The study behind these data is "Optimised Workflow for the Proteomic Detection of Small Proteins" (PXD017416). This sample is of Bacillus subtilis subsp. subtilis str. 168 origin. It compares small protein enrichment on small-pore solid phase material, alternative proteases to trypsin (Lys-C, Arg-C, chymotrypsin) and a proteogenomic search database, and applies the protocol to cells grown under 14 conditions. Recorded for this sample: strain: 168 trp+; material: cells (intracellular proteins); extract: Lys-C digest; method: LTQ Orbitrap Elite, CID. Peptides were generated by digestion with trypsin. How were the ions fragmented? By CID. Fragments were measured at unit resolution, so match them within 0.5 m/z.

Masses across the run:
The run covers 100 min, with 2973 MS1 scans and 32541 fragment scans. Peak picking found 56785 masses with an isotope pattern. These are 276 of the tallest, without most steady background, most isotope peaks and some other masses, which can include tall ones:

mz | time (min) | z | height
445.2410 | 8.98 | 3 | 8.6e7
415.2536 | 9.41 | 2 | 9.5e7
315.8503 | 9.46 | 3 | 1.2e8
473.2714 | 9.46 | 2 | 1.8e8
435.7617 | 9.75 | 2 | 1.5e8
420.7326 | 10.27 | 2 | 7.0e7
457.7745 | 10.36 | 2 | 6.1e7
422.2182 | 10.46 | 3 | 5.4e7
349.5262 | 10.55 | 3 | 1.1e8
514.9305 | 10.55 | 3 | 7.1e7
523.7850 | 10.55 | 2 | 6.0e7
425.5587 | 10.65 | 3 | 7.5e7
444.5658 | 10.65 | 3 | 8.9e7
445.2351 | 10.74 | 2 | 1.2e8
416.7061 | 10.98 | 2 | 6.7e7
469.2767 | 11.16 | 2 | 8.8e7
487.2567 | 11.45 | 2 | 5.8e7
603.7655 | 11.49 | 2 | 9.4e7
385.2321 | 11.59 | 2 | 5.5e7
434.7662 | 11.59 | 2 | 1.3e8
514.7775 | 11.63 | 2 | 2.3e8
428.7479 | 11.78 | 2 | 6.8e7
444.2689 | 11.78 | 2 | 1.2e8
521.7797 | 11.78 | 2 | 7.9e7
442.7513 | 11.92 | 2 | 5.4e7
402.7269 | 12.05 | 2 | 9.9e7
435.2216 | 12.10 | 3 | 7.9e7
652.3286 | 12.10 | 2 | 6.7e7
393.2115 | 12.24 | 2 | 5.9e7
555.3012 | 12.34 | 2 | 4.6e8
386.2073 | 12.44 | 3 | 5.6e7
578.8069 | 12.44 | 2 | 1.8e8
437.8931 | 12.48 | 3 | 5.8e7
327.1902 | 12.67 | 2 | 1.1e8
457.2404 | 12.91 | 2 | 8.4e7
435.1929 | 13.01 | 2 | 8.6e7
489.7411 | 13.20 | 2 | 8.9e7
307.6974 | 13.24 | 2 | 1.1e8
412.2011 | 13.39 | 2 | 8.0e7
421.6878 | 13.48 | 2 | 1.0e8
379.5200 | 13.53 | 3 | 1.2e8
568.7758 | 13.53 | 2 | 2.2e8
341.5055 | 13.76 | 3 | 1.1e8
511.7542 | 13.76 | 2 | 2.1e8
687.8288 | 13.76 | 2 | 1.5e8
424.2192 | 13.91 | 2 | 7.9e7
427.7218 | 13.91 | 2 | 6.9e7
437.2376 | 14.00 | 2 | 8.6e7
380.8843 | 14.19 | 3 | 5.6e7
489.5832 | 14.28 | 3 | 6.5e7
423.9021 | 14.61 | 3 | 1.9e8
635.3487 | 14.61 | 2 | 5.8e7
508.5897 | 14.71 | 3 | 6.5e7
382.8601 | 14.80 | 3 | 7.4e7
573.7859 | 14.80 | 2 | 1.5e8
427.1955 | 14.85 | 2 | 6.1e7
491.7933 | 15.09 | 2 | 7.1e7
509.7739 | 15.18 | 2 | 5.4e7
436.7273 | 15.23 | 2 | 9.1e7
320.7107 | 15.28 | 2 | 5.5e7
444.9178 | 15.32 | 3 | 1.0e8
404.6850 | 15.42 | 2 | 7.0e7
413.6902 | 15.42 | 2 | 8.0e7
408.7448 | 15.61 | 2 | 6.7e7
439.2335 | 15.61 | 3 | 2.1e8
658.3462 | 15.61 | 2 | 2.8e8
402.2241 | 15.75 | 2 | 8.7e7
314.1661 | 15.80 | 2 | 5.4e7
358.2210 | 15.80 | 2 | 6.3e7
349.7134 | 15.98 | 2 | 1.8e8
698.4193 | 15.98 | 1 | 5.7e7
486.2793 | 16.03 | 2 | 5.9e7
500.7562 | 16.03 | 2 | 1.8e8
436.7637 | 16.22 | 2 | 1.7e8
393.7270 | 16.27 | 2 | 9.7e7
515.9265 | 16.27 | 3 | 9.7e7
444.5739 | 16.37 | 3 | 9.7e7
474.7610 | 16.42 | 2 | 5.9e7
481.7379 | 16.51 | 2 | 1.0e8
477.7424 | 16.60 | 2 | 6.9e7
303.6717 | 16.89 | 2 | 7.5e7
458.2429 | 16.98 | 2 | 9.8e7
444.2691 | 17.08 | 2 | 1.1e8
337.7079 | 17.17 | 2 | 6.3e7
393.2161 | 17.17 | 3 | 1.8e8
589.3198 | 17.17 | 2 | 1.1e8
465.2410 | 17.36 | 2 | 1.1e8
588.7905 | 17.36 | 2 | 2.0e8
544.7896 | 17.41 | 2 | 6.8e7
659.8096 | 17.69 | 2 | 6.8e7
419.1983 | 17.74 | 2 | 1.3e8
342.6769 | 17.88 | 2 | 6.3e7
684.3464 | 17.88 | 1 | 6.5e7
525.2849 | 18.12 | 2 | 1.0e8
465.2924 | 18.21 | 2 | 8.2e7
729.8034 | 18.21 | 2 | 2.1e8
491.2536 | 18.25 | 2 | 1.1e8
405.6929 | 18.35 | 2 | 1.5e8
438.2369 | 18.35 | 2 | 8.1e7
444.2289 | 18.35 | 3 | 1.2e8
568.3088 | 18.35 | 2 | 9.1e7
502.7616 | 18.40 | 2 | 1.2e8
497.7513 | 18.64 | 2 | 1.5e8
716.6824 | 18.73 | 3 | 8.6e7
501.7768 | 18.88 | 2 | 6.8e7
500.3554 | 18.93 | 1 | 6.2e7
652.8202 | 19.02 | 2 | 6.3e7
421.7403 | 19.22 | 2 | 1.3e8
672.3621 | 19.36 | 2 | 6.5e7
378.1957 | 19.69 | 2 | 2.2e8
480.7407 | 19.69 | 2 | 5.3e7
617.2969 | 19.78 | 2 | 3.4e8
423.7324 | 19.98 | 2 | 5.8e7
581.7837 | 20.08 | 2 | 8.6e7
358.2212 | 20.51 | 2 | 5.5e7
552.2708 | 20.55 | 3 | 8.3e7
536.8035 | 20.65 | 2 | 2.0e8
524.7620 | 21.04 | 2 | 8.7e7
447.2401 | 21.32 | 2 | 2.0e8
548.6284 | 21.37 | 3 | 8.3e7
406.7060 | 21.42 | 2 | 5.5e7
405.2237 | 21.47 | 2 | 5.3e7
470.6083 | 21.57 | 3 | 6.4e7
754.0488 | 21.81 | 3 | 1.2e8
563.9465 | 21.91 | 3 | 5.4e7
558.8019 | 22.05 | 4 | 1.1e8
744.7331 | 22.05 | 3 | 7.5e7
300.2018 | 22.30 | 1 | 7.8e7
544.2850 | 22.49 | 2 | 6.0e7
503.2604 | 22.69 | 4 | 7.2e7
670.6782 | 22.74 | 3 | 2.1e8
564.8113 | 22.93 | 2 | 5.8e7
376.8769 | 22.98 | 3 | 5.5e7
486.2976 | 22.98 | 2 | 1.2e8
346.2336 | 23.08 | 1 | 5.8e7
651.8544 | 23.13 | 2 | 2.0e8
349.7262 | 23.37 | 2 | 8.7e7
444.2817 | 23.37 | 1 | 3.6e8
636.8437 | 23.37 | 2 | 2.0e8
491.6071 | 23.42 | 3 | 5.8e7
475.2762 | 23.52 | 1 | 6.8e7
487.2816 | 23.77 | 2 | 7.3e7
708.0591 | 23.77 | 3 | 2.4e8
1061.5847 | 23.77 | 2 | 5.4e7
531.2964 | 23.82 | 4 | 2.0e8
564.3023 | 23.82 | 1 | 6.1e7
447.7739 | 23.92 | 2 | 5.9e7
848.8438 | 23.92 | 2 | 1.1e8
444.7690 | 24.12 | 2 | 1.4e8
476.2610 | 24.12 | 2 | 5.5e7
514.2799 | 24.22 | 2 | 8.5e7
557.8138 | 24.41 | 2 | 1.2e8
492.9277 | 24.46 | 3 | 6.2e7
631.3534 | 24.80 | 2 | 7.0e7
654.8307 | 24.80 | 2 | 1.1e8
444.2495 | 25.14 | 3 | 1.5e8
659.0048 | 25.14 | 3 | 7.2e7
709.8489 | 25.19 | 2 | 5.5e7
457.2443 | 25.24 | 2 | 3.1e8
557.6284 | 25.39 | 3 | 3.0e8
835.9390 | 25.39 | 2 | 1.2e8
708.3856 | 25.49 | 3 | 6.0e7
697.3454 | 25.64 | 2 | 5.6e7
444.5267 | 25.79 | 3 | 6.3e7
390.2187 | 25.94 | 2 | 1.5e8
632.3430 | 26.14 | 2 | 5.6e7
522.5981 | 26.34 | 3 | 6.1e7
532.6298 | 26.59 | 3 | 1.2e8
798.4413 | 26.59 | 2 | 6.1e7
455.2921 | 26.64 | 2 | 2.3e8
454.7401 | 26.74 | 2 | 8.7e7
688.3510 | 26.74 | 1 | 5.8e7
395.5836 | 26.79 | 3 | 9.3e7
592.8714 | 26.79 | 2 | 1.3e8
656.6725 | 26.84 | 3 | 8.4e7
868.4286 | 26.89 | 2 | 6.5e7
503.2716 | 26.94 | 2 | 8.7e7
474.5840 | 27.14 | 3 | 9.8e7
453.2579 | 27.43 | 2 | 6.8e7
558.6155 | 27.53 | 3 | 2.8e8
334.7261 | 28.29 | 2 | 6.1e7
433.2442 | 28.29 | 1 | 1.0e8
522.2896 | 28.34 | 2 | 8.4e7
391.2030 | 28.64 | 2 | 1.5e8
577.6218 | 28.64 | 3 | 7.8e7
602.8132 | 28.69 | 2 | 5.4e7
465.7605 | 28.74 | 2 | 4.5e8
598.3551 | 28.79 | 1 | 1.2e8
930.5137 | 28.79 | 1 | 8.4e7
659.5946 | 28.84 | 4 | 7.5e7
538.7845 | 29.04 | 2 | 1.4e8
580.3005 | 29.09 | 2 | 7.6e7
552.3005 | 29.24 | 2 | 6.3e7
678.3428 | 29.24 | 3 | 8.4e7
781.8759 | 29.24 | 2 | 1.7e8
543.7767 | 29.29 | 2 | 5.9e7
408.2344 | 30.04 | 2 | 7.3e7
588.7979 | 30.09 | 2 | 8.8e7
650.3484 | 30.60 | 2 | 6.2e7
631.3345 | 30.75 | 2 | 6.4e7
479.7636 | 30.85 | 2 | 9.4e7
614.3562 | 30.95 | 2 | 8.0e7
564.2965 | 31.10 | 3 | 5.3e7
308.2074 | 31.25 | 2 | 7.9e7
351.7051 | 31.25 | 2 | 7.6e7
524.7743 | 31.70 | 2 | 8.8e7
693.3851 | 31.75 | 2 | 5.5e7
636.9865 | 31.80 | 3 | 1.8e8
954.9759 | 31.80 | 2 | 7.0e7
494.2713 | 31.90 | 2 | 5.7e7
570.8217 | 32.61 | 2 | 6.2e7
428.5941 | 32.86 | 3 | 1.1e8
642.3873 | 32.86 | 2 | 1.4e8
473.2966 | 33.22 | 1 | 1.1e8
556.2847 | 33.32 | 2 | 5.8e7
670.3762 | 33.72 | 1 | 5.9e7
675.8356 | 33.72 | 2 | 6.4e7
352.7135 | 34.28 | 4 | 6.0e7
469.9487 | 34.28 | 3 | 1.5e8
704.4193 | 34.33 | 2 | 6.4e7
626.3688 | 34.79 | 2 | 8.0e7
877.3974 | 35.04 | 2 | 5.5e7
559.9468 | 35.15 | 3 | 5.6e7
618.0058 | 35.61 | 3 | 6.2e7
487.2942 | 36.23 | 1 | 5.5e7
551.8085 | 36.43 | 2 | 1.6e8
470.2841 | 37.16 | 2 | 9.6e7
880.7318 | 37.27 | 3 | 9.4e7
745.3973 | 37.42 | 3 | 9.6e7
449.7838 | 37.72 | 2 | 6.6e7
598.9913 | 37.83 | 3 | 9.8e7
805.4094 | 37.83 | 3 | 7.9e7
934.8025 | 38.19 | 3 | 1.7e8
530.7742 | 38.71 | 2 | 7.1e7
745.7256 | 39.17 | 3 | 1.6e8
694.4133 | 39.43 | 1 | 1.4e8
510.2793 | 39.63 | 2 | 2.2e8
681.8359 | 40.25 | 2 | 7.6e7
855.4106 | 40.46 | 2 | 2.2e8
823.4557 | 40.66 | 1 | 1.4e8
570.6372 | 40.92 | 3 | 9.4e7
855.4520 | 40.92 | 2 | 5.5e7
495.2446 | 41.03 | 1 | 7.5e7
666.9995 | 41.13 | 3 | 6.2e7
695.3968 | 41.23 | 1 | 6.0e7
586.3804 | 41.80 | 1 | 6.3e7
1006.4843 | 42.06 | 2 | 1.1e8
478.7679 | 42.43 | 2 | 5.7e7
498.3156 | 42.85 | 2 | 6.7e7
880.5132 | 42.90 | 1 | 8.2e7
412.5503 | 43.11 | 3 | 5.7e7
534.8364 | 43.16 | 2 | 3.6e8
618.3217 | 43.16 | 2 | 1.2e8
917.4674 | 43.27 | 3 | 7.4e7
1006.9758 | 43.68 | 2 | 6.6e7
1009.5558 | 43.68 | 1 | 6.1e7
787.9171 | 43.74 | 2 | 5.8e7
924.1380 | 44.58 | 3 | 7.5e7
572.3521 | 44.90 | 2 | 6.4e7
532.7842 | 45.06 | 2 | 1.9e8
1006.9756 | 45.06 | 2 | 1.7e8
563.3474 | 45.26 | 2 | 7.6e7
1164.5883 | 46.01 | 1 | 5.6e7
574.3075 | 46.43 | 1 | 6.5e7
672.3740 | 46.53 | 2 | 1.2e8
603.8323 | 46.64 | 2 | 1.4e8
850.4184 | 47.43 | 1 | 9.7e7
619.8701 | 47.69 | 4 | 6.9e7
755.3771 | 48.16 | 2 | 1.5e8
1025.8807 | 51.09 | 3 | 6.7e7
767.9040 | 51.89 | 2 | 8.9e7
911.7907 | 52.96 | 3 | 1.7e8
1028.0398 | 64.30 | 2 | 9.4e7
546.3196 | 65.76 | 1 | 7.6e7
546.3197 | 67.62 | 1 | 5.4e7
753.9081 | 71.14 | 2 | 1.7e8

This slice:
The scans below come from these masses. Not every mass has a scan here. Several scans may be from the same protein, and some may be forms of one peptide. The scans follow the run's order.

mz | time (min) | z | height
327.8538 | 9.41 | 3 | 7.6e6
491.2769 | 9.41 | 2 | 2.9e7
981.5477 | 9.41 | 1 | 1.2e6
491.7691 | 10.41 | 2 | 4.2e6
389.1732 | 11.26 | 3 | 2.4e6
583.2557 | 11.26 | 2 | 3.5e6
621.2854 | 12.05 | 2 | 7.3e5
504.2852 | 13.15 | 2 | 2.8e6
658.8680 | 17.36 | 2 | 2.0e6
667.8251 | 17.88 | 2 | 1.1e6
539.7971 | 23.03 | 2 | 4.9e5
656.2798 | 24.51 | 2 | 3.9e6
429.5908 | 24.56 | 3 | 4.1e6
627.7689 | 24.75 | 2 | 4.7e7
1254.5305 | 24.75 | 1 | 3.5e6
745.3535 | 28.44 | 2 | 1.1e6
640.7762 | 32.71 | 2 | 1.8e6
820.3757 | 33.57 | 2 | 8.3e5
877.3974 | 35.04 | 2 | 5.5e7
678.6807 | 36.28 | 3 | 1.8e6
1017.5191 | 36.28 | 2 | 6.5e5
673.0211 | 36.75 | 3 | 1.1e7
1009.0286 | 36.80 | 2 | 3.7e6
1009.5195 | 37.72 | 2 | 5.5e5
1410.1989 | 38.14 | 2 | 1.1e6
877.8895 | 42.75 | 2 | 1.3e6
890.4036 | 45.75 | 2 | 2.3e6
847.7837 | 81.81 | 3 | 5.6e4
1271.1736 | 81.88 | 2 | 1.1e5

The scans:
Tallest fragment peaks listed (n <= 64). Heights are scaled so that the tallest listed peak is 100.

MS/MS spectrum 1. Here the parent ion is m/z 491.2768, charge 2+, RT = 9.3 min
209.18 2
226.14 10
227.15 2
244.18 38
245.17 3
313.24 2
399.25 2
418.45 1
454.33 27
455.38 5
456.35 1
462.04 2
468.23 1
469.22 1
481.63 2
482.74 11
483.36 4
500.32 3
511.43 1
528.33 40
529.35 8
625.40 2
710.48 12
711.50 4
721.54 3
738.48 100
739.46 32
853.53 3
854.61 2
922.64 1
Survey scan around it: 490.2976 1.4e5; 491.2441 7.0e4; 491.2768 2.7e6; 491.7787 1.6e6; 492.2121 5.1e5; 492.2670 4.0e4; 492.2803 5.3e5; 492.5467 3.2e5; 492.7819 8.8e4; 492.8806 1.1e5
Rank 1: RNQEPLPK
Confidence: 0.99
Alternative assignments: none in contention
Protein: Uncharacterized protein YdjO (ydjO, O34759)
Peak assignments: 226.14 -> y2-H2O, 244.18 -> y2, 399.25 -> b3, 454.33 -> y4, 455.38 -> y4 iso1, 500.32 -> a4, 528.33 -> b4, 529.35 -> b4 iso1, 625.40 -> b5, 710.48 -> a6, 721.54 -> b6-NH3, 738.48 -> b6, 739.46 -> b6 iso1

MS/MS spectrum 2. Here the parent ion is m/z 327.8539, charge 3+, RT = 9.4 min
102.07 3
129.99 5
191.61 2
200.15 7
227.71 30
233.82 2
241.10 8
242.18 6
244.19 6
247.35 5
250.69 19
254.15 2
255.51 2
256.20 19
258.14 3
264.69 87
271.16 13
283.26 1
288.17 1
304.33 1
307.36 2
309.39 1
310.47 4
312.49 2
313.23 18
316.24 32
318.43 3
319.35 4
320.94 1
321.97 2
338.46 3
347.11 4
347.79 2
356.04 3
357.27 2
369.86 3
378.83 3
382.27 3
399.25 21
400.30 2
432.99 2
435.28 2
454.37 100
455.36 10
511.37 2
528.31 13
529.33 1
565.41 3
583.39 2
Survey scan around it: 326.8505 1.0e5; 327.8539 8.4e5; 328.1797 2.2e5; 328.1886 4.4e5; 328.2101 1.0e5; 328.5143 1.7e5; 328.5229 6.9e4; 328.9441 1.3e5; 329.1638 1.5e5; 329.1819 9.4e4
The same neutral mass as scan 1, at another charge and at about the same time. Shared peaks include that scan's b3, b4, y2 and y4.
Rank 1: RNQEPLPK
Confidence: 0.99
Alternative assignments: none in contention
Protein: Uncharacterized protein YdjO (ydjO, O34759)
Peak assignments: 200.15 -> b3++, 227.71 -> y4++, 244.19 -> y2, 264.69 -> b4++, 271.16 -> b2, 313.23 -> b5++, 369.86 -> b6++, 382.27 -> b3-NH3, 399.25 -> b3, 400.30 -> b3 iso1, 454.37 -> y4, 455.36 -> y4 iso1, 528.31 -> b4, 529.33 -> b4 iso1, 565.41 -> y5-H2O, 583.39 -> y5

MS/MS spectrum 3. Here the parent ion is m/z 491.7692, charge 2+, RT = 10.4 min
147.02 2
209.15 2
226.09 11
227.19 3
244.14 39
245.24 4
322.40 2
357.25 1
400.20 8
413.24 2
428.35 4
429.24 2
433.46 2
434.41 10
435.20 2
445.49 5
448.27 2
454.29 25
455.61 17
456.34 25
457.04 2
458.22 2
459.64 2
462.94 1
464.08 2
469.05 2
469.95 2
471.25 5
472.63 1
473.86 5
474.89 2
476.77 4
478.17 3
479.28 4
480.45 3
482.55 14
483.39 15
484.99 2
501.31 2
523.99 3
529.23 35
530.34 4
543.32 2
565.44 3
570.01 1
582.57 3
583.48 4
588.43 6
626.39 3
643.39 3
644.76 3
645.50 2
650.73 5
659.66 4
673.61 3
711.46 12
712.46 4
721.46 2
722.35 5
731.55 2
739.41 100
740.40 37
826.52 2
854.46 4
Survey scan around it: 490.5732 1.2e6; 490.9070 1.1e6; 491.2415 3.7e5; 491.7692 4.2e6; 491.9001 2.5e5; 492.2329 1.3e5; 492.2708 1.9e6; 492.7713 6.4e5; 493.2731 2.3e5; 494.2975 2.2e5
Rank 1: RN(deam)QEPLPK
Confidence: 0.55
Alternative assignments: RNQ(deam)EPLPK (confidence 0.45)
Protein: Uncharacterized protein YdjO (ydjO, O34759)
Peak assignments for the leading candidate: 226.09 -> y2-H2O, 244.14 -> y2 or a2, 357.25 -> y3, 400.20 -> b3, 454.29 -> y4, 482.55 -> parent-H2O++, 529.23 -> b4, 530.34 -> b4 iso1, 583.48 -> y5, 626.39 -> b5, 711.46 -> y6, 712.46 -> y6 iso1, 721.46 -> b6-H2O, 722.35 -> b6-NH3, 739.41 -> b6, 740.40 -> b6 iso1

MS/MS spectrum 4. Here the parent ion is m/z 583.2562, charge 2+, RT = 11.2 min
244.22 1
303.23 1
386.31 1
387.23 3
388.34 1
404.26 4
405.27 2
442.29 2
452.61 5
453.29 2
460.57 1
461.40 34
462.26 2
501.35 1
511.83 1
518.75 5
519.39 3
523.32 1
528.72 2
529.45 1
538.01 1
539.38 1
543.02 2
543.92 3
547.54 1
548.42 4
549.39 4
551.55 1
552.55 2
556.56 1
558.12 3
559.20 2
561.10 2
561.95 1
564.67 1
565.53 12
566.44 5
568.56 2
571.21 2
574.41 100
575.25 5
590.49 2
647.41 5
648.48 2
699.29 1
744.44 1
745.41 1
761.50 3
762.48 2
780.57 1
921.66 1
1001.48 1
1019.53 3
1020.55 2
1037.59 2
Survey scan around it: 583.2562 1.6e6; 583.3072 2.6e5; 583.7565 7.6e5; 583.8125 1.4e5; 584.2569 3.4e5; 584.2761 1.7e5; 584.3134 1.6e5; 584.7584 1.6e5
Rank 1: EDC(cam)NGWTRK
Confidence: 0.99
Alternative assignments: none in contention
Protein: Uncharacterized protein YdjO (ydjO, O34759)
Peak assignments: 404.26 -> y3, 461.40 -> y7++, 518.75 -> y8++, 558.12 -> b5-H2O, 574.41 -> parent-H2O++, 647.41 -> y5, 648.48 -> y5 iso1, 761.50 -> y6

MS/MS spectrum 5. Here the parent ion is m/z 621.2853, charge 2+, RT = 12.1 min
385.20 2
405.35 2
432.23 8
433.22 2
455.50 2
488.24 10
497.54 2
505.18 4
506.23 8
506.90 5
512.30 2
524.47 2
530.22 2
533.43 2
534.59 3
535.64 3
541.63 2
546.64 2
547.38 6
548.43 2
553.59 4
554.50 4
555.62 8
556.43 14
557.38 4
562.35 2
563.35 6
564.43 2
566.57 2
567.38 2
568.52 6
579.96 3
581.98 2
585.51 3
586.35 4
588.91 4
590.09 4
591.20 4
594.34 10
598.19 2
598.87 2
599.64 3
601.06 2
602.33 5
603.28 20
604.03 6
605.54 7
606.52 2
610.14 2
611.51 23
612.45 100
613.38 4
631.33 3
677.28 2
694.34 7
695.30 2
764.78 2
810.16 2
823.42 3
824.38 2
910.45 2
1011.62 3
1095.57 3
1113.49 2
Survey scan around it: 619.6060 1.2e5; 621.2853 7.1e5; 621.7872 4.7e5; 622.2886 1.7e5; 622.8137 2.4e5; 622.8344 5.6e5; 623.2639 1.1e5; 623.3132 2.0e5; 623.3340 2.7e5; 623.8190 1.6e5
Rank 1: ETTSEFDREK
Confidence: 0.99
Alternative assignments: none in contention
Protein: Chaperonin GroEL (groEL, P28598)
Peak assignments: 432.23 -> y3, 433.22 -> y3 iso1, 506.23 -> y8++, 547.38 -> y4, 548.43 -> y4 iso1, 612.45 -> parent-H2O++, 694.34 -> y5, 810.16 -> b7, 823.42 -> y6, 824.38 -> y6 iso1, 910.45 -> y7, 1011.62 -> y8

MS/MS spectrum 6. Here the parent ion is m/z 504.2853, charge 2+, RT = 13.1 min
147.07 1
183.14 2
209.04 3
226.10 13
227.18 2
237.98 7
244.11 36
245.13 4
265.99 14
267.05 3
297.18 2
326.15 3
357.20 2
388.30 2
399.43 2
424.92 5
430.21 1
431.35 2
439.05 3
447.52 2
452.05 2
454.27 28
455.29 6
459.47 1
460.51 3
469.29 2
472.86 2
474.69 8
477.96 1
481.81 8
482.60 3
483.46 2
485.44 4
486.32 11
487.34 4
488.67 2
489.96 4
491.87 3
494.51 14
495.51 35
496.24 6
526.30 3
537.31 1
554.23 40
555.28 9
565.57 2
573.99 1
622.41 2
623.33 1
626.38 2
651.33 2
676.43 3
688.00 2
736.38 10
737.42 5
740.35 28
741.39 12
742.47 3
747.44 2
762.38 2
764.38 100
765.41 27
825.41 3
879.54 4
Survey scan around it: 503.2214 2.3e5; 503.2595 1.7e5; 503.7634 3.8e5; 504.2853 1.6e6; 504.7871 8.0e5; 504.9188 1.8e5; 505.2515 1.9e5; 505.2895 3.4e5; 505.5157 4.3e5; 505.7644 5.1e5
Against scan 2, this peptide measures about 26.02 Da heavier. The peaks in common include scan 2's y2 and y4. Shifted by that mass: that scan's b2 to 297.18, b4 to 554.23.
Rank 1: (+26)-RNQEPLPK
Confidence: 0.85
Alternative assignments: none in contention
Protein: Uncharacterized protein YdjO (ydjO, O34759)
Peak assignments: 147.07 -> y1, 226.10 -> y2-H2O, 244.11 -> y2, 297.18 -> b2, 357.20 -> y3, 454.27 -> y4, 455.29 -> y4 iso1, 495.51 -> parent-H2O++, 526.30 -> a4, 554.23 -> b4, 555.28 -> b4 iso1, 651.33 -> b5, 736.38 -> a6, 747.44 -> b6-NH3, 764.38 -> b6, 765.41 -> b6 iso1, 825.41 -> y7

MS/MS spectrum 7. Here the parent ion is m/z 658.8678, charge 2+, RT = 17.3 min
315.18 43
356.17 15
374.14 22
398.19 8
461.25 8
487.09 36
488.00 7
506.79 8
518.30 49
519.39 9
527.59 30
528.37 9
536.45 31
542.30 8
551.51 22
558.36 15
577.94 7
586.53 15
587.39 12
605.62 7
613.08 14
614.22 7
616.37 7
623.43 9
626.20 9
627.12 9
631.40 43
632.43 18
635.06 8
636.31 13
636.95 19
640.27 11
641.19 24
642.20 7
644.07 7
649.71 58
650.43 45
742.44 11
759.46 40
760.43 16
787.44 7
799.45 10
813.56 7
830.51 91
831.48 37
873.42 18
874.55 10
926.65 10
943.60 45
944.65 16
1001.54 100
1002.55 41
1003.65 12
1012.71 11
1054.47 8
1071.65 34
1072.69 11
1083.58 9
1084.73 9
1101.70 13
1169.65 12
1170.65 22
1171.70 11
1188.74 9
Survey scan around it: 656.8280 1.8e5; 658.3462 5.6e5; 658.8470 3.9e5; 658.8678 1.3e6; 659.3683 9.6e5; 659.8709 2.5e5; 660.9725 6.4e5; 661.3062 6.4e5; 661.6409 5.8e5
Rank 1: (cam)-STQIAQLGRASK
Confidence: 0.85
Alternative assignments: none in contention
Protein: Chaperonin GroEL (groEL, P28598)
Peak assignments: 356.17 -> b3-H2O, 374.14 -> b3, 461.25 -> y4, 506.79 -> b9++, 518.30 -> y5, 519.39 -> y5 iso1, 536.45 -> y10++, 542.30 -> b10++, 558.36 -> b5, 577.94 -> y11-H2O++, 631.40 -> y6, 632.43 -> y6 iso1, 649.71 -> parent-H2O++, 742.44 -> y7-NH3, 759.46 -> y7, 760.43 -> y7 iso1, 799.45 -> b7, 813.56 -> y8-NH3, 830.51 -> y8, 831.48 -> y8 iso1, 943.60 -> y9, 944.65 -> y9 iso1, 1012.71 -> b9, 1071.65 -> y10, 1072.69 -> y10 iso1, 1083.58 -> b10, 1170.65 -> b11, 1171.70 -> b11 iso1

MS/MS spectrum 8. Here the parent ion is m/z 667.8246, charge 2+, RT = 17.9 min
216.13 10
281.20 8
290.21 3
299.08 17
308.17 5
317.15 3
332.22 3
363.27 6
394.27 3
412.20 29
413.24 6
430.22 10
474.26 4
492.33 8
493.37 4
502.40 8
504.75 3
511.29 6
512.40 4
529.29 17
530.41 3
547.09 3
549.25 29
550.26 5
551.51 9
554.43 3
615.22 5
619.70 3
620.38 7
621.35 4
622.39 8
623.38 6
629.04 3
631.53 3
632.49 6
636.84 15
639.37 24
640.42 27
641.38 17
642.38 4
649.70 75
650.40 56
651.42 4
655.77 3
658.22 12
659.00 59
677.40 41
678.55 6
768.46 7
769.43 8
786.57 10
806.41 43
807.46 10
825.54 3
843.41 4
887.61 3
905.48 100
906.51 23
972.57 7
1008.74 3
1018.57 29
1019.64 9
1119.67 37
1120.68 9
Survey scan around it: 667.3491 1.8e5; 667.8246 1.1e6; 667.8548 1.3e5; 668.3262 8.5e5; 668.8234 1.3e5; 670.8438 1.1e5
Rank 1: NTTIVEGAGETDK
Confidence: 0.99
Alternative assignments: none in contention
Protein: Chaperonin GroEL (groEL, P28598)
Peak assignments: 216.13 -> b2, 299.08 -> b3-H2O, 317.15 -> b3, 363.27 -> y3, 412.20 -> b4-H2O, 430.22 -> b4, 474.26 -> y4-H2O, 492.33 -> y4, 511.29 -> b5-H2O, 529.29 -> b5, 530.41 -> b5 iso1, 549.25 -> y5, 550.26 -> y5 iso1, 551.51 -> y11-H2O++, 620.38 -> y6, 640.42 -> b6-H2O, 658.22 -> b6, 659.00 -> parent-H2O++, 677.40 -> y7, 678.55 -> y7 iso1, 768.46 -> b8-H2O, 769.43 -> b8-NH3, 786.57 -> b8, 806.41 -> y8, 807.46 -> y8 iso1, 825.54 -> b9-H2O, 843.41 -> b9, 887.61 -> y9-H2O, 905.48 -> y9, 906.51 -> y9 iso1, 972.57 -> b10, 1018.57 -> y10, 1019.64 -> y10 iso1, 1119.67 -> y11, 1120.68 -> y11 iso1

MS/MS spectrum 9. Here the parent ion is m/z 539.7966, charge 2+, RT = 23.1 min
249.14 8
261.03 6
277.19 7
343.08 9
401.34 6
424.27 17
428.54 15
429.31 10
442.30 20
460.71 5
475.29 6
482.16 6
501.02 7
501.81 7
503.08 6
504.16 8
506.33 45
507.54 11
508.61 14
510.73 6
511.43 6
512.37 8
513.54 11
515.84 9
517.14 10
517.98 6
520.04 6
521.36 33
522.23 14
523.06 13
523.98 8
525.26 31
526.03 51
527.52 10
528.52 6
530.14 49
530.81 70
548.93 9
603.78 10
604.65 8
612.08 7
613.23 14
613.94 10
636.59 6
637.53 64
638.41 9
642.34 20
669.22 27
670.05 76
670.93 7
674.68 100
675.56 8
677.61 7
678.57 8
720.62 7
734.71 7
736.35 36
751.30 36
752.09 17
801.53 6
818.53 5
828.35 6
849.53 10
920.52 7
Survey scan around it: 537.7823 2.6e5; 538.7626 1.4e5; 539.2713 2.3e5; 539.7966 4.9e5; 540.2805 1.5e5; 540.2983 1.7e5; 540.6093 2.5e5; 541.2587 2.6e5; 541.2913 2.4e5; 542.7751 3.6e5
Rank 1: GTALVNVYNK
Confidence: 0.99
Alternative assignments: none in contention
Protein: Chaperonin GroEL (groEL, P28598)
Peak assignments: 424.27 -> y3, 442.30 -> b5, 506.33 -> y4-NH3, 511.43 -> y9++, 530.81 -> parent-H2O++, 637.53 -> y5, 736.35 -> y6, 801.53 -> b8-NH3, 818.53 -> b8, 849.53 -> y7, 920.52 -> y8

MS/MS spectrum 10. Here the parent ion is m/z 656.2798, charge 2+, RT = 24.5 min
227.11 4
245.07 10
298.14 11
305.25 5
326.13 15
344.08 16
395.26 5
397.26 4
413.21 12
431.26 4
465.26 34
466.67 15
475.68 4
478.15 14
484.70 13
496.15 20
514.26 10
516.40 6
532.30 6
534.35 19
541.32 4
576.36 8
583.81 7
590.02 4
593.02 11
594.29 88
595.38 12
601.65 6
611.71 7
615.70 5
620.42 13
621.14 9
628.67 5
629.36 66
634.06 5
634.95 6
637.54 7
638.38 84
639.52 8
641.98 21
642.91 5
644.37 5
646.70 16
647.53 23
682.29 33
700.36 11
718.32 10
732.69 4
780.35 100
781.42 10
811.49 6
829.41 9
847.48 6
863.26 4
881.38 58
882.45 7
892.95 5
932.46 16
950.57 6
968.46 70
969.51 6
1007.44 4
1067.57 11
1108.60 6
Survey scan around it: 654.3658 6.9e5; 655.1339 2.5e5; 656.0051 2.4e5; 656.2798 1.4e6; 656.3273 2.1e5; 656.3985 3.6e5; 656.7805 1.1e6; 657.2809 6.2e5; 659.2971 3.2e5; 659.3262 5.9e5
Rank 1: unidentified

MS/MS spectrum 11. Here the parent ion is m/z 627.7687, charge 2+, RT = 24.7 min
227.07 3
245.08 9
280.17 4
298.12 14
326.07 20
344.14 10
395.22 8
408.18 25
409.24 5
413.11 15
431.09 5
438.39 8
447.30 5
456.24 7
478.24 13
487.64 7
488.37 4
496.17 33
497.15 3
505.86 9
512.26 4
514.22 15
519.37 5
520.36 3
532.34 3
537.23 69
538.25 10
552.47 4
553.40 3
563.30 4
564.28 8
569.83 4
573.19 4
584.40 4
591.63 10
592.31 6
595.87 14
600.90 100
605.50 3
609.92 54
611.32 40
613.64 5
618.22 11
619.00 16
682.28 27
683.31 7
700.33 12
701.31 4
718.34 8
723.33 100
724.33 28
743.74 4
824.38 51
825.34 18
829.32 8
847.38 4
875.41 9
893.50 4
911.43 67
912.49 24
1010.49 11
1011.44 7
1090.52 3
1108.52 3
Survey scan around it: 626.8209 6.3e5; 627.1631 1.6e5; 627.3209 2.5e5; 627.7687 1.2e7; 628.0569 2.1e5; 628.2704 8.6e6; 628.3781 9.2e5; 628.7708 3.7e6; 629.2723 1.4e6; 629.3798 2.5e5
Rank 1: EDVSTWEC(cam)TK
Confidence: 0.99
Alternative assignments: none in contention
Protein: Uncharacterized protein YdjO (ydjO, O34759)
Peak assignments: 227.07 -> b2-H2O, 245.08 -> b2, 326.07 -> b3-H2O, 344.14 -> b3, 408.18 -> y3, 409.24 -> y3 iso1, 413.11 -> b4-H2O, 431.09 -> b4, 456.24 -> y7++, 505.86 -> y8++, 514.22 -> b5-H2O, 532.34 -> b5, 537.23 -> y4, 538.25 -> y4 iso1, 563.30 -> y9++, 619.00 -> parent-H2O++, 700.33 -> b6-H2O, 701.31 -> b6-H2O iso1, 718.34 -> b6, 723.33 -> y5, 724.33 -> y5 iso1, 824.38 -> y6, 825.34 -> y6 iso1, 829.32 -> b7-H2O, 847.38 -> b7, 893.50 -> y7-H2O, 911.43 -> y7, 912.49 -> y7 iso1, 1010.49 -> y8, 1011.44 -> y8 iso1, 1090.52 -> b9-H2O

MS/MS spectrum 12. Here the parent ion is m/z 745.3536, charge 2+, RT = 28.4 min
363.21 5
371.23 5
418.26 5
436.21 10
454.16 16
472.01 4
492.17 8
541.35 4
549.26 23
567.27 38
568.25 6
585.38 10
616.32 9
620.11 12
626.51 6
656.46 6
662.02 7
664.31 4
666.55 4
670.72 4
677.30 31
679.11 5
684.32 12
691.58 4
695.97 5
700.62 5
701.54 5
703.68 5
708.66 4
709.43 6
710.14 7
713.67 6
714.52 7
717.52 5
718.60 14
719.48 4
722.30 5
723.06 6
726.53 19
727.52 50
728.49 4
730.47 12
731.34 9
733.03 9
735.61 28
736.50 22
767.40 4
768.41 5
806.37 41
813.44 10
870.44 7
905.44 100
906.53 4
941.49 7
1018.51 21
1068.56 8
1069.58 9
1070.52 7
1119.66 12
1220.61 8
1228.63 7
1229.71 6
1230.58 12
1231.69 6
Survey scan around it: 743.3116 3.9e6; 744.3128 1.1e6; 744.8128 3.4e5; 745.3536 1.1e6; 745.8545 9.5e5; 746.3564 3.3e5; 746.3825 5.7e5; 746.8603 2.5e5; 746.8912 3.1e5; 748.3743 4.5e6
Against scan 8, the neutral mass is about 155.06 Da heavier. The peaks in common include scan 8's y3, y4, y5, y7, y8, y9, y10 and y11. Moved by the same mass: scan 8's b2 to 371.23 (b3 here), b4 to 585.38 (b5 here), b5 to 684.32 (b6 here), b6 to 813.44 (b7 here), b8 to 941.49 (b9 here).
Rank 1: (+26)-ENTTIVEGAGETDK
Confidence: 0.85
Alternative assignments: none in contention
Protein: Chaperonin GroEL (groEL, P28598)
Peak assignments: 363.21 -> y3, 371.23 -> b3, 454.16 -> b4-H2O, 492.17 -> y4, 549.26 -> y5, 567.27 -> b5-H2O, 585.38 -> b5, 656.46 -> a6, 677.30 -> y7, 684.32 -> b6, 806.37 -> y8, 813.44 -> b7, 870.44 -> b8, 905.44 -> y9, 906.53 -> y9 iso1, 941.49 -> b9, 1018.51 -> y10, 1119.66 -> y11, 1220.61 -> y12, 1228.63 -> b12, 1229.71 -> b12 iso1

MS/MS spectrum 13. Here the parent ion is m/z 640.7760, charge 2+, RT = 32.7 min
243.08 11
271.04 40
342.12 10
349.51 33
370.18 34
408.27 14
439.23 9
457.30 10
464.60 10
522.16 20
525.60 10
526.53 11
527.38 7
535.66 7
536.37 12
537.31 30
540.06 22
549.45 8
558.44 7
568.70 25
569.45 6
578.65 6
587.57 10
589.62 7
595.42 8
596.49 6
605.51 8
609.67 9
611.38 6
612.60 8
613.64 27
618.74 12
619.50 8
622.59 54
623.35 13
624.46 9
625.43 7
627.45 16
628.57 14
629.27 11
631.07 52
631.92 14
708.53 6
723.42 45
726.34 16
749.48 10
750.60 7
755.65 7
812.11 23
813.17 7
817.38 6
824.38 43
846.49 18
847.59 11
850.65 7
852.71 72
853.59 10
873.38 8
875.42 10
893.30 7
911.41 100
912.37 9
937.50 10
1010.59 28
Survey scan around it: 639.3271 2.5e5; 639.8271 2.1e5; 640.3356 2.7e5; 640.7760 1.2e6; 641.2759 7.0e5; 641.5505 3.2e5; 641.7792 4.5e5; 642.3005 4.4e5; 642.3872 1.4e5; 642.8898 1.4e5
Relative to scan 11, the neutral mass is about 26.01 Da heavier. Shared peaks include that scan's y3, y4, y5, y6, y7 and y8. Moved by the same mass: scan 11's b2 to 271.04, b3 to 370.18, b4 to 457.30, b5 to 558.44, b7 to 873.38.
Rank 1: (+26)-EDVSTWEC(cam)TK
Confidence: 0.85
Alternative assignments: none in contention
Protein: Uncharacterized protein YdjO (ydjO, O34759)
Peak assignments: 243.08 -> a2, 271.04 -> b2, 342.12 -> a3, 370.18 -> b3, 408.27 -> y3, 439.23 -> b4-H2O, 457.30 -> b4, 537.31 -> y4, 558.44 -> b5, 723.42 -> y5, 726.34 -> b6-H2O, 824.38 -> y6, 873.38 -> b7, 911.41 -> y7, 912.37 -> y7 iso1, 1010.59 -> y8

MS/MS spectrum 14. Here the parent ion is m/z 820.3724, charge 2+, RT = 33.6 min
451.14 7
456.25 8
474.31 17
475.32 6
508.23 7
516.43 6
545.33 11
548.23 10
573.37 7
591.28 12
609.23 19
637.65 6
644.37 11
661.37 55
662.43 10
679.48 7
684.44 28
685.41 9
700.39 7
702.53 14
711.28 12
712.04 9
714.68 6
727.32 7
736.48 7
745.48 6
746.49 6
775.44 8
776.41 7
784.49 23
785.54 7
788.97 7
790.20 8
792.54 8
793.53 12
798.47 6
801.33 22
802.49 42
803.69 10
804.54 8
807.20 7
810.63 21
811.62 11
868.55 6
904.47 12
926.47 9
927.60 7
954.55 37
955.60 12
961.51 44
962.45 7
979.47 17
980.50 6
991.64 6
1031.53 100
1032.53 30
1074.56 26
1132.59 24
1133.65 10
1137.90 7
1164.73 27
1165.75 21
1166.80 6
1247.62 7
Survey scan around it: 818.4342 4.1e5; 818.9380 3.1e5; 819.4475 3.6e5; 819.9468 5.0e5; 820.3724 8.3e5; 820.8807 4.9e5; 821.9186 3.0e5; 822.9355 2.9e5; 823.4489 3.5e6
Rank 1: FASSDTPLC(cam)PLC(cam)GSK
Confidence: 0.99
Alternative assignments: none in contention
Protein: Uncharacterized protein YdjO (ydjO, O34759)
Peak assignments: 451.14 -> y4, 508.23 -> b5, 516.43 -> y9++, 591.28 -> b6-H2O, 609.23 -> b6, 644.37 -> y6-NH3, 661.37 -> y6, 662.43 -> y6 iso1, 702.53 -> y13-H2O++, 711.28 -> y13++, 801.33 -> b8-H2O, 961.51 -> b9-H2O, 962.45 -> b9-H2O iso1, 979.47 -> b9, 980.50 -> b9 iso1, 1031.53 -> y9, 1032.53 -> y9 iso1, 1132.59 -> y10, 1133.65 -> y10 iso1, 1247.62 -> y11

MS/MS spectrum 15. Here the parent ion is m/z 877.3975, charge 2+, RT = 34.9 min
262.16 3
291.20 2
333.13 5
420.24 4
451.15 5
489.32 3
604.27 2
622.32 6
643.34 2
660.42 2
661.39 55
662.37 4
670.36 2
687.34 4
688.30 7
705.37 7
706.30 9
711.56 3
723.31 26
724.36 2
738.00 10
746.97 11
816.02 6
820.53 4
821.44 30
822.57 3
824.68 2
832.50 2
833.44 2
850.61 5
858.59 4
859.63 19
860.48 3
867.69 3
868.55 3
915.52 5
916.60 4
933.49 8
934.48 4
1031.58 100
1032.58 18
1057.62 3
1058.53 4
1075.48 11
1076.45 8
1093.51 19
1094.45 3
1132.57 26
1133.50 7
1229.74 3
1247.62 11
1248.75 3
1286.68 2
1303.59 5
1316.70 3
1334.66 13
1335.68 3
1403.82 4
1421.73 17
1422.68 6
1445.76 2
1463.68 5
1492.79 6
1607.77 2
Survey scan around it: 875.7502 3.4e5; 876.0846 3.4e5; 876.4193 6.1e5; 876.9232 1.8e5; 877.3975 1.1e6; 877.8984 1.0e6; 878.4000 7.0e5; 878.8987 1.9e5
Compared with scan 14, the neutral mass is about 114.05 Da heavier. Recurring here: that scan's y4, y6, y9, y10, y11 and y13++. Shifted by that mass: that scan's b5 to 622.32 (b6 here), b6 to 723.31 (b7 here), b9 to 1093.51 (b10 here).
Rank 1: NFASSDTPLC(cam)PLC(cam)GSK
Confidence: 0.99
Alternative assignments: none in contention
Protein: Uncharacterized protein YdjO (ydjO, O34759)
Peak assignments: 262.16 -> b2, 291.20 -> y3, 333.13 -> b3, 420.24 -> b4, 451.15 -> y4, 489.32 -> b5-H2O, 604.27 -> b6-H2O, 622.32 -> b6, 643.34 -> y6-H2O, 661.39 -> y6, 662.37 -> y6 iso1, 705.37 -> b7-H2O, 706.30 -> b7-NH3, 711.56 -> y13++, 723.31 -> b7, 724.36 -> b7 iso1, 738.00 -> y14-H2O++, 746.97 -> y14++, 821.44 -> y7, 822.57 -> y7 iso1, 915.52 -> b9-H2O, 916.60 -> b9-H2O iso1, 933.49 -> b9, 1031.58 -> y9, 1032.58 -> y9 iso1, 1075.48 -> b10-H2O, 1093.51 -> b10, 1094.45 -> b10 iso1, 1132.57 -> y10, 1133.50 -> y10 iso1, 1229.74 -> y11-H2O, 1247.62 -> y11, 1248.75 -> y11 iso1, 1286.68 -> b12-NH3, 1303.59 -> b12, 1316.70 -> y12-H2O, 1334.66 -> y12, 1335.68 -> y12 iso1, 1403.82 -> y13-H2O, 1421.73 -> y13, 1422.68 -> y13 iso1, 1445.76 -> b13-H2O, 1463.68 -> b13, 1607.77 -> b15

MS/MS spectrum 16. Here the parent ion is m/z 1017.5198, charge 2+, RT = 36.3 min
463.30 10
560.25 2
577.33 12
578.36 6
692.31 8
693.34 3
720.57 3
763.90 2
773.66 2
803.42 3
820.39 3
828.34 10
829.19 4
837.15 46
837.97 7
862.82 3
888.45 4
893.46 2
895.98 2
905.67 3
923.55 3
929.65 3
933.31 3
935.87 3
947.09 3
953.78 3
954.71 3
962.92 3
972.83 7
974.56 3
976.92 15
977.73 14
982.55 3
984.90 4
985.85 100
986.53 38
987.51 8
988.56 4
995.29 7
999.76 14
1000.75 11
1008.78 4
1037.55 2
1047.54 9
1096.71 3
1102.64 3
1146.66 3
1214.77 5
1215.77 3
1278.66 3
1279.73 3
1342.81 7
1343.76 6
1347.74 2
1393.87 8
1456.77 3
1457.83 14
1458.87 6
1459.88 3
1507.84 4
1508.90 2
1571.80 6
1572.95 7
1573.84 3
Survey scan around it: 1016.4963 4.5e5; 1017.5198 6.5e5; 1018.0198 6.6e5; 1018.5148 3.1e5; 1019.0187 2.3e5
Rank 1: M(ox)VDGIRSLVNLQN(deam)NSQTK
Confidence: 0.50
Alternative assignments: M(ox)VDGIRSLVNLQNN(deam)SQTK (confidence 0.45)
Protein: Uncharacterized protein YdjO (ydjO, O34759)
Peak assignments for the leading candidate: 463.30 -> y4, 560.25 -> y5-NH3, 577.33 -> y5, 692.31 -> y6, 693.34 -> y6 iso1, 803.42 -> y7-NH3, 820.39 -> y7, 837.15 -> y15++, 888.45 -> b8, 1047.54 -> y9, 1146.66 -> y10, 1214.77 -> b11, 1215.77 -> b11 iso1, 1342.81 -> b12, 1343.76 -> b12 iso1, 1457.83 -> b13, 1458.87 -> b13 iso1, 1571.80 -> b14, 1572.95 -> b14 iso1

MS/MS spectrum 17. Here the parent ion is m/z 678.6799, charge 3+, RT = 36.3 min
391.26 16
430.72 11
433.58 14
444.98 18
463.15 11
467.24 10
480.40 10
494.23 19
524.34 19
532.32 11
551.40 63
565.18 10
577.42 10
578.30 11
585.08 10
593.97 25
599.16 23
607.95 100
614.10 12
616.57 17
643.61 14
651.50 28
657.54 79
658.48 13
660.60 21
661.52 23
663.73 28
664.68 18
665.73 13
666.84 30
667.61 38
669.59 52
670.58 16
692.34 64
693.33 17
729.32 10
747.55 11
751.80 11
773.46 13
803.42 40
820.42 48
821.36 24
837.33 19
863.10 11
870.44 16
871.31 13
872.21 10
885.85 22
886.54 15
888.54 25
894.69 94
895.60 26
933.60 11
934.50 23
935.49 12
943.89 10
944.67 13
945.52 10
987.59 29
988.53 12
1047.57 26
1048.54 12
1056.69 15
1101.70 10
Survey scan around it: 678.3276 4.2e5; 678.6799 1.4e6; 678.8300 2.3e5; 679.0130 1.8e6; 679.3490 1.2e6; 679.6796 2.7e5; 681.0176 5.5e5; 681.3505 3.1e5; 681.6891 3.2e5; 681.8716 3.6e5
Rank 1: M(ox)VDGIRSLVNLQN(deam)NSQTK
Confidence: 0.55
Alternative assignments: M(ox)VDGIRSLVNLQNN(deam)SQTK (confidence 0.35); M(ox)VDGIRSLVNLQNNSQ(deam)TK (confidence 0.05)
Protein: Uncharacterized protein YdjO (ydjO, O34759)
Peak assignments for the leading candidate: 444.98 -> b8++, 494.23 -> b9++, 524.34 -> y9++, 532.32 -> b5, 551.40 -> b10++, 577.42 -> y5, 607.95 -> b11++, 692.34 -> y6, 693.33 -> y6 iso1, 803.42 -> y7-NH3, 820.42 -> y7, 821.36 -> y7 iso1, 888.54 -> b8, 894.69 -> y16++, 933.60 -> y8, 987.59 -> b9, 988.53 -> b9 iso1, 1047.57 -> y9, 1048.54 -> y9 iso1, 1101.70 -> b10

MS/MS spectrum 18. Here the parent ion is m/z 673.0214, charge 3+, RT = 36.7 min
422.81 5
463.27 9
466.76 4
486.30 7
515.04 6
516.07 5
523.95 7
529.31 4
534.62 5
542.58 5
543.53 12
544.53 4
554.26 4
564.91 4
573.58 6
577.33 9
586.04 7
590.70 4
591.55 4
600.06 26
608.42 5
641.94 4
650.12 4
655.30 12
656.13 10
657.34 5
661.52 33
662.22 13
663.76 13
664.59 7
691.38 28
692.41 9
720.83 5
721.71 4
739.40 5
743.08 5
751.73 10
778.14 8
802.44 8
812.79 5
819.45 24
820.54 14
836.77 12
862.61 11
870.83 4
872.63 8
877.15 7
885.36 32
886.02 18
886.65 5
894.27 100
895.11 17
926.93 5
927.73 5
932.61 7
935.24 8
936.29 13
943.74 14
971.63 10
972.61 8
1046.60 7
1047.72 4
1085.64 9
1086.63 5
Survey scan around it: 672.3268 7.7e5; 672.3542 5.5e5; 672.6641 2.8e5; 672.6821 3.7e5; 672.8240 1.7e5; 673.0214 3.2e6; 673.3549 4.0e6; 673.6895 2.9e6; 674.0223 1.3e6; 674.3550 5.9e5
Rank 1: MVDGIRSLVNLQNNSQTK
Confidence: 0.99
Alternative assignments: none in contention
Protein: Uncharacterized protein YdjO (ydjO, O34759)
Peak assignments: 463.27 -> y4, 486.30 -> b9++, 523.95 -> y9++, 543.53 -> b10++, 577.33 -> y5, 600.06 -> b11++, 691.38 -> y6, 692.41 -> y6 iso1, 751.73 -> y13++, 778.14 -> b14++, 802.44 -> y7-NH3, 819.45 -> y7, 820.54 -> y7 iso1, 836.77 -> y15++, 872.63 -> b8, 885.36 -> b16++, 894.27 -> y16++, 932.61 -> y8, 936.29 -> b17++, 943.74 -> y17++, 971.63 -> b9, 1046.60 -> y9, 1047.72 -> y9 iso1, 1085.64 -> b10, 1086.63 -> b10 iso1

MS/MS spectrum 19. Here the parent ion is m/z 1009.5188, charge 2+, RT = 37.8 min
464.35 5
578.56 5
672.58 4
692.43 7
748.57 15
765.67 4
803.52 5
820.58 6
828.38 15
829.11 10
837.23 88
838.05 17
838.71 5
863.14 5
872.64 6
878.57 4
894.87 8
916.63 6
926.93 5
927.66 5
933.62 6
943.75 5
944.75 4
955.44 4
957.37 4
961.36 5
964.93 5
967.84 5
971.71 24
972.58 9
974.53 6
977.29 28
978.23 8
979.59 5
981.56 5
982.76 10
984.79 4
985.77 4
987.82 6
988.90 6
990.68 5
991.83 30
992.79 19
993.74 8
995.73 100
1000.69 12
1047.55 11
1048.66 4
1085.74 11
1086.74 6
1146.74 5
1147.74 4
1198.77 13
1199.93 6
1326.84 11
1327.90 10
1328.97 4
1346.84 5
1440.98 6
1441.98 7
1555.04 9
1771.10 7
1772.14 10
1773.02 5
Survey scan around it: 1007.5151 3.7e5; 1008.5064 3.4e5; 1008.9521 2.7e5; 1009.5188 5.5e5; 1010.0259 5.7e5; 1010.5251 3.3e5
Compared with scan 18, this peptide measures about 0.98 Da heavier. The peaks in common include scan 18's b8, b9, b10 and y15++.
Rank 1: MVDGIRSLVNLQNNSQ(deam)TK
Confidence: 0.85
Alternative assignments: MVDGIRSLVNLQNN(deam)SQTK (confidence 0.05)
Protein: Uncharacterized protein YdjO (ydjO, O34759)
Peak assignments for the leading candidate: 464.35 -> y4, 672.58 -> b6, 692.43 -> y6, 803.52 -> y7-NH3, 820.58 -> y7, 837.23 -> y15++, 872.64 -> b8, 894.87 -> y16++, 916.63 -> y8-NH3, 933.62 -> y8, 943.75 -> a9, 971.71 -> b9, 972.58 -> b9 iso1, 1000.69 -> parent-H2O++, 1047.55 -> y9, 1048.66 -> y9 iso1, 1085.74 -> b10, 1086.74 -> b10 iso1, 1146.74 -> y10, 1147.74 -> y10 iso1, 1198.77 -> b11, 1199.93 -> b11 iso1, 1326.84 -> b12, 1327.90 -> b12 iso1, 1346.84 -> y12, 1440.98 -> b13, 1441.98 -> b13 iso1, 1555.04 -> b14

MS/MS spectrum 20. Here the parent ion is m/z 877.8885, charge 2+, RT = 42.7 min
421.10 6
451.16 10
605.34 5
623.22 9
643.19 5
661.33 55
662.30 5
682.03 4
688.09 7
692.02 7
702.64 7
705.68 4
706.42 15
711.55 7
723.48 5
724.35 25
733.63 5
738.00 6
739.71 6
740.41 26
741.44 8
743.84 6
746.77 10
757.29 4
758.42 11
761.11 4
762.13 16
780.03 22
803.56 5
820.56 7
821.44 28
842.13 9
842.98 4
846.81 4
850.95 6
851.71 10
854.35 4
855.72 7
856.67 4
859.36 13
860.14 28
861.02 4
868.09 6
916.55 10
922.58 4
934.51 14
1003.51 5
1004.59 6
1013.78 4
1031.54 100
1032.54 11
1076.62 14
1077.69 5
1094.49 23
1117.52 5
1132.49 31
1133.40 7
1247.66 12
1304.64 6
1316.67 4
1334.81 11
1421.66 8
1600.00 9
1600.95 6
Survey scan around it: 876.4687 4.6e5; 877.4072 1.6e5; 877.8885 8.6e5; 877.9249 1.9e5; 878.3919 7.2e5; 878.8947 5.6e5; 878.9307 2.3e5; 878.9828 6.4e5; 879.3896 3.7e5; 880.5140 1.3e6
Relative to scan 15, this peptide measures about 0.98 Da heavier. The peaks in common include scan 15's y7, y9, y10, y11, y12, y13, y13++ and y14++.
Rank 1: N(deam)FASSDTPLC(cam)PLC(cam)GSK
Confidence: 0.98
Alternative assignments: none in contention
Protein: Uncharacterized protein YdjO (ydjO, O34759)
Peak assignments: 421.10 -> b4, 451.16 -> y4, 605.34 -> b6-H2O, 623.22 -> b6, 661.33 -> y6, 662.30 -> y6 iso1, 706.42 -> b7-H2O, 711.55 -> y13++, 724.35 -> b7, 746.77 -> y14++, 820.56 -> y15++, 821.44 -> y7, 916.55 -> b9-H2O or y8-H2O, 934.51 -> y8 or b9, 1031.54 -> y9, 1032.54 -> y9 iso1, 1076.62 -> b10-H2O, 1077.69 -> b10-H2O iso1, 1094.49 -> b10, 1132.49 -> y10, 1133.40 -> y10 iso1, 1247.66 -> y11, 1304.64 -> b12, 1316.67 -> y12-H2O, 1334.81 -> y12, 1421.66 -> y13

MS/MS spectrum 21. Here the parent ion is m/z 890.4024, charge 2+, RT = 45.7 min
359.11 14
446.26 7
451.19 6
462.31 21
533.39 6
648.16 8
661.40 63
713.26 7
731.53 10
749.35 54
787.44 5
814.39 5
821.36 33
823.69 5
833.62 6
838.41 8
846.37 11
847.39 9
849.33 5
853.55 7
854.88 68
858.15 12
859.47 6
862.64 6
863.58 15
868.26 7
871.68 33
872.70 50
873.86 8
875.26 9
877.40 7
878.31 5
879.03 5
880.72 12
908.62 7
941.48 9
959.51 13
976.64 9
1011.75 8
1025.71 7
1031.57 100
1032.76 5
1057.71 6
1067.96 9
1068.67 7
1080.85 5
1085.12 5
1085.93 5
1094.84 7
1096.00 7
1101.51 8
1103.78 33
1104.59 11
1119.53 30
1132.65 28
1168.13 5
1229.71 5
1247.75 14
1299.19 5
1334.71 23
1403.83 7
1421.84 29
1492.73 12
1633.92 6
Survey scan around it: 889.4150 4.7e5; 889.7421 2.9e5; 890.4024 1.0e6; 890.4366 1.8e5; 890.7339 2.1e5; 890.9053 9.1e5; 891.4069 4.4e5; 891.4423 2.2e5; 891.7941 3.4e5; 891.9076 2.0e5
Compared with scan 15, the neutral mass is about 26.01 Da heavier. Shared peaks include scan 15's y4, y6, y7, y9, y10, y11, y12 and y13. Shifted by that mass: scan 15's b3 to 359.11, b4 to 446.26, b6 to 648.16, b7 to 749.35, b9 to 959.51.
Rank 1: (+26)-NFASSDTPLC(cam)PLC(cam)GSK
Confidence: 0.90
Alternative assignments: none in contention
Protein: Uncharacterized protein YdjO (ydjO, O34759)
Peak assignments: 359.11 -> b3, 446.26 -> b4, 451.19 -> y4, 533.39 -> b5, 648.16 -> b6, 661.40 -> y6, 749.35 -> b7, 821.36 -> y7, 846.37 -> b8, 941.48 -> b9-H2O, 959.51 -> b9, 1031.57 -> y9, 1032.76 -> y9 iso1, 1101.51 -> b10-H2O, 1119.53 -> b10, 1132.65 -> y10, 1229.71 -> y11-H2O, 1247.75 -> y11, 1334.71 -> y12, 1403.83 -> y13-H2O, 1421.84 -> y13, 1492.73 -> y14, 1633.92 -> b15

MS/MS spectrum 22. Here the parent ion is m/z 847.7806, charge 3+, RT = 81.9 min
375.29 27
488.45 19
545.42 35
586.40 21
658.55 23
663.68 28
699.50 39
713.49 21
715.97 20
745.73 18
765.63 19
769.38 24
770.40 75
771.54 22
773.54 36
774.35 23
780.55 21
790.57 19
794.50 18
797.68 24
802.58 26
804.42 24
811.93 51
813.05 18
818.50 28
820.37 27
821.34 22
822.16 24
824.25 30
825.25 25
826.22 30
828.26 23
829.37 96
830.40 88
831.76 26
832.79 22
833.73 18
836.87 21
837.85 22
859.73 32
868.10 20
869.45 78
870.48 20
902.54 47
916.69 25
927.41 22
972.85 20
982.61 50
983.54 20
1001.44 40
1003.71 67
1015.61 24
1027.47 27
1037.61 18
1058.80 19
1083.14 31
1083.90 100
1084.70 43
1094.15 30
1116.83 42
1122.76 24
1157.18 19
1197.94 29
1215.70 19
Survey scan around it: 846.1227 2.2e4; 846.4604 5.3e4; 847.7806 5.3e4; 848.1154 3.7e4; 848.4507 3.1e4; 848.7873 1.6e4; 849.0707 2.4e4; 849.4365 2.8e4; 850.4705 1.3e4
Rank 1: (+26)-AMLEDIAVLTGGEVITEDLGLDLK
Confidence: 0.85
Alternative assignments: none in contention
Protein: Chaperonin GroEL (groEL, P28598)
Peak assignments: 375.29 -> y3, 488.45 -> y4, 545.42 -> y5, 586.40 -> b5, 658.55 -> y6, 699.50 -> b6, 713.49 -> b14++, 770.40 -> b7 or b15++, 773.54 -> y7, 774.35 -> y7 iso1, 780.55 -> y15++, 820.37 -> b16++, 869.45 -> b8, 870.48 -> b8 iso1, 902.54 -> y8, 982.61 -> b9, 983.54 -> b9 iso1, 1003.71 -> y9, 1083.90 -> b10 or b21++, 1116.83 -> y10, 1122.76 -> b11-H2O, 1157.18 -> y22++, 1215.70 -> y11

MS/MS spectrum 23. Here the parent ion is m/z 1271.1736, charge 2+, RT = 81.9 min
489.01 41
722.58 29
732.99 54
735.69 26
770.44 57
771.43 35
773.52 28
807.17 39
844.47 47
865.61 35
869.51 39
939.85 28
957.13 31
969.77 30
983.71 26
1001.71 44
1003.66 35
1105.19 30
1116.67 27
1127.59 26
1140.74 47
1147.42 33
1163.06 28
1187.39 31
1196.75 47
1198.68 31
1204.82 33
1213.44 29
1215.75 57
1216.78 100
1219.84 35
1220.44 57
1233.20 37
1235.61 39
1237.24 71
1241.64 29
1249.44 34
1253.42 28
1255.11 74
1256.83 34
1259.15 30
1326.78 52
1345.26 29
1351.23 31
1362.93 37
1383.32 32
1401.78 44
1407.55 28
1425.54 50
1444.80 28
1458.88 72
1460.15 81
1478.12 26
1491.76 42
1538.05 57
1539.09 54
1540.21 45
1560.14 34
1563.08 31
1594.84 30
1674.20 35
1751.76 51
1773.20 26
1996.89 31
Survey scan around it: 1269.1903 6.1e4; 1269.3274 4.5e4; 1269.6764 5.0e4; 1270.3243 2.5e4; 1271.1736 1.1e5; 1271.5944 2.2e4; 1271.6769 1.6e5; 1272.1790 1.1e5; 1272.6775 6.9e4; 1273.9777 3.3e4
Rank 1: (+26)-AMLEDIAVLTGGEVITEDLGLDLK
Confidence: 0.40
Alternative assignments: none in contention
Protein: Chaperonin GroEL (groEL, P28598), if the peptide is right
Peak assignments: 770.44 -> b7, 771.43 -> b7 iso1, 773.52 -> y7, 869.51 -> b8, 1003.66 -> y9, 1116.67 -> y10, 1140.74 -> b11, 1215.75 -> y11, 1326.78 -> b13, 1401.78 -> y13, 1458.88 -> y14, 1560.14 -> y15, 1996.89 -> b19

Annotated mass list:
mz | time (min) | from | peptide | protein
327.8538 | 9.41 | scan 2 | RNQEPLPK | ydjO
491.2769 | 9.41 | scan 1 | RNQEPLPK | ydjO
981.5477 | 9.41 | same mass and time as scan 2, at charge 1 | RNQEPLPK | ydjO
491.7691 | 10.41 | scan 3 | RN(deam)QEPLPK (site uncertain) | ydjO
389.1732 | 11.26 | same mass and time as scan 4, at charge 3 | EDC(cam)NGWTRK | ydjO
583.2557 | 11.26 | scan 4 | EDC(cam)NGWTRK | ydjO
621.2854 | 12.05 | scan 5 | ETTSEFDREK | groEL
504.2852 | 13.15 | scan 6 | (+26)-RNQEPLPK | ydjO
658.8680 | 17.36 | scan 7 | (cam)-STQIAQLGRASK | groEL
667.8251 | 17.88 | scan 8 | NTTIVEGAGETDK | groEL
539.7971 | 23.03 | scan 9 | GTALVNVYNK | groEL
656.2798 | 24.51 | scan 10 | not assigned | -
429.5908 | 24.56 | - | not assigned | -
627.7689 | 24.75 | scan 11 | EDVSTWEC(cam)TK | ydjO
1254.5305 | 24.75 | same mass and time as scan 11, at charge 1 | EDVSTWEC(cam)TK | ydjO
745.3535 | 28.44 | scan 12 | (+26)-ENTTIVEGAGETDK | groEL
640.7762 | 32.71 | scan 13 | (+26)-EDVSTWEC(cam)TK | ydjO
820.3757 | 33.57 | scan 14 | FASSDTPLC(cam)PLC(cam)GSK | ydjO
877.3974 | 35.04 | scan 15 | NFASSDTPLC(cam)PLC(cam)GSK | ydjO
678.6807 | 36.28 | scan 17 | M(ox)VDGIRSLVNLQN(deam)NSQTK (site uncertain) | ydjO
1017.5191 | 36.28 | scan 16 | M(ox)VDGIRSLVNLQN(deam)NSQTK (site uncertain) | ydjO
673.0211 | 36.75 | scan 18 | MVDGIRSLVNLQNNSQTK | ydjO
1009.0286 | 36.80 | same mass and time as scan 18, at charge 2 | MVDGIRSLVNLQNNSQTK | ydjO
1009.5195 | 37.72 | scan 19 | MVDGIRSLVNLQNNSQ(deam)TK (site uncertain) | ydjO
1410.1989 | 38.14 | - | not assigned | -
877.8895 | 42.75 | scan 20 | N(deam)FASSDTPLC(cam)PLC(cam)GSK | ydjO
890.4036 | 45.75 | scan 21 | (+26)-NFASSDTPLC(cam)PLC(cam)GSK | ydjO
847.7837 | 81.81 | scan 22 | (+26)-AMLEDIAVLTGGEVITEDLGLDLK | groEL
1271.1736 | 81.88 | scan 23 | (+26)-AMLEDIAVLTGGEVITEDLGLDLK (only a guess) | groEL, if the peptide is right

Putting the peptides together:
- Scans 1, 2, 3, 4, 6, 11, 13, 14, 15, 16, 17, 18, 19, 20 and 21: 6 peptides of Uncharacterized protein YdjO (ydjO, O34759). These scans cover residues 7-67 of its 69 residues.
- Scans 5, 7, 8, 9, 12 and 22: 6 peptides of Chaperonin GroEL (groEL, P28598). These scans cover residues 285-320, 326-339, 353-362 and 414-423 of its 544 residues. Scan 23 may belong here too.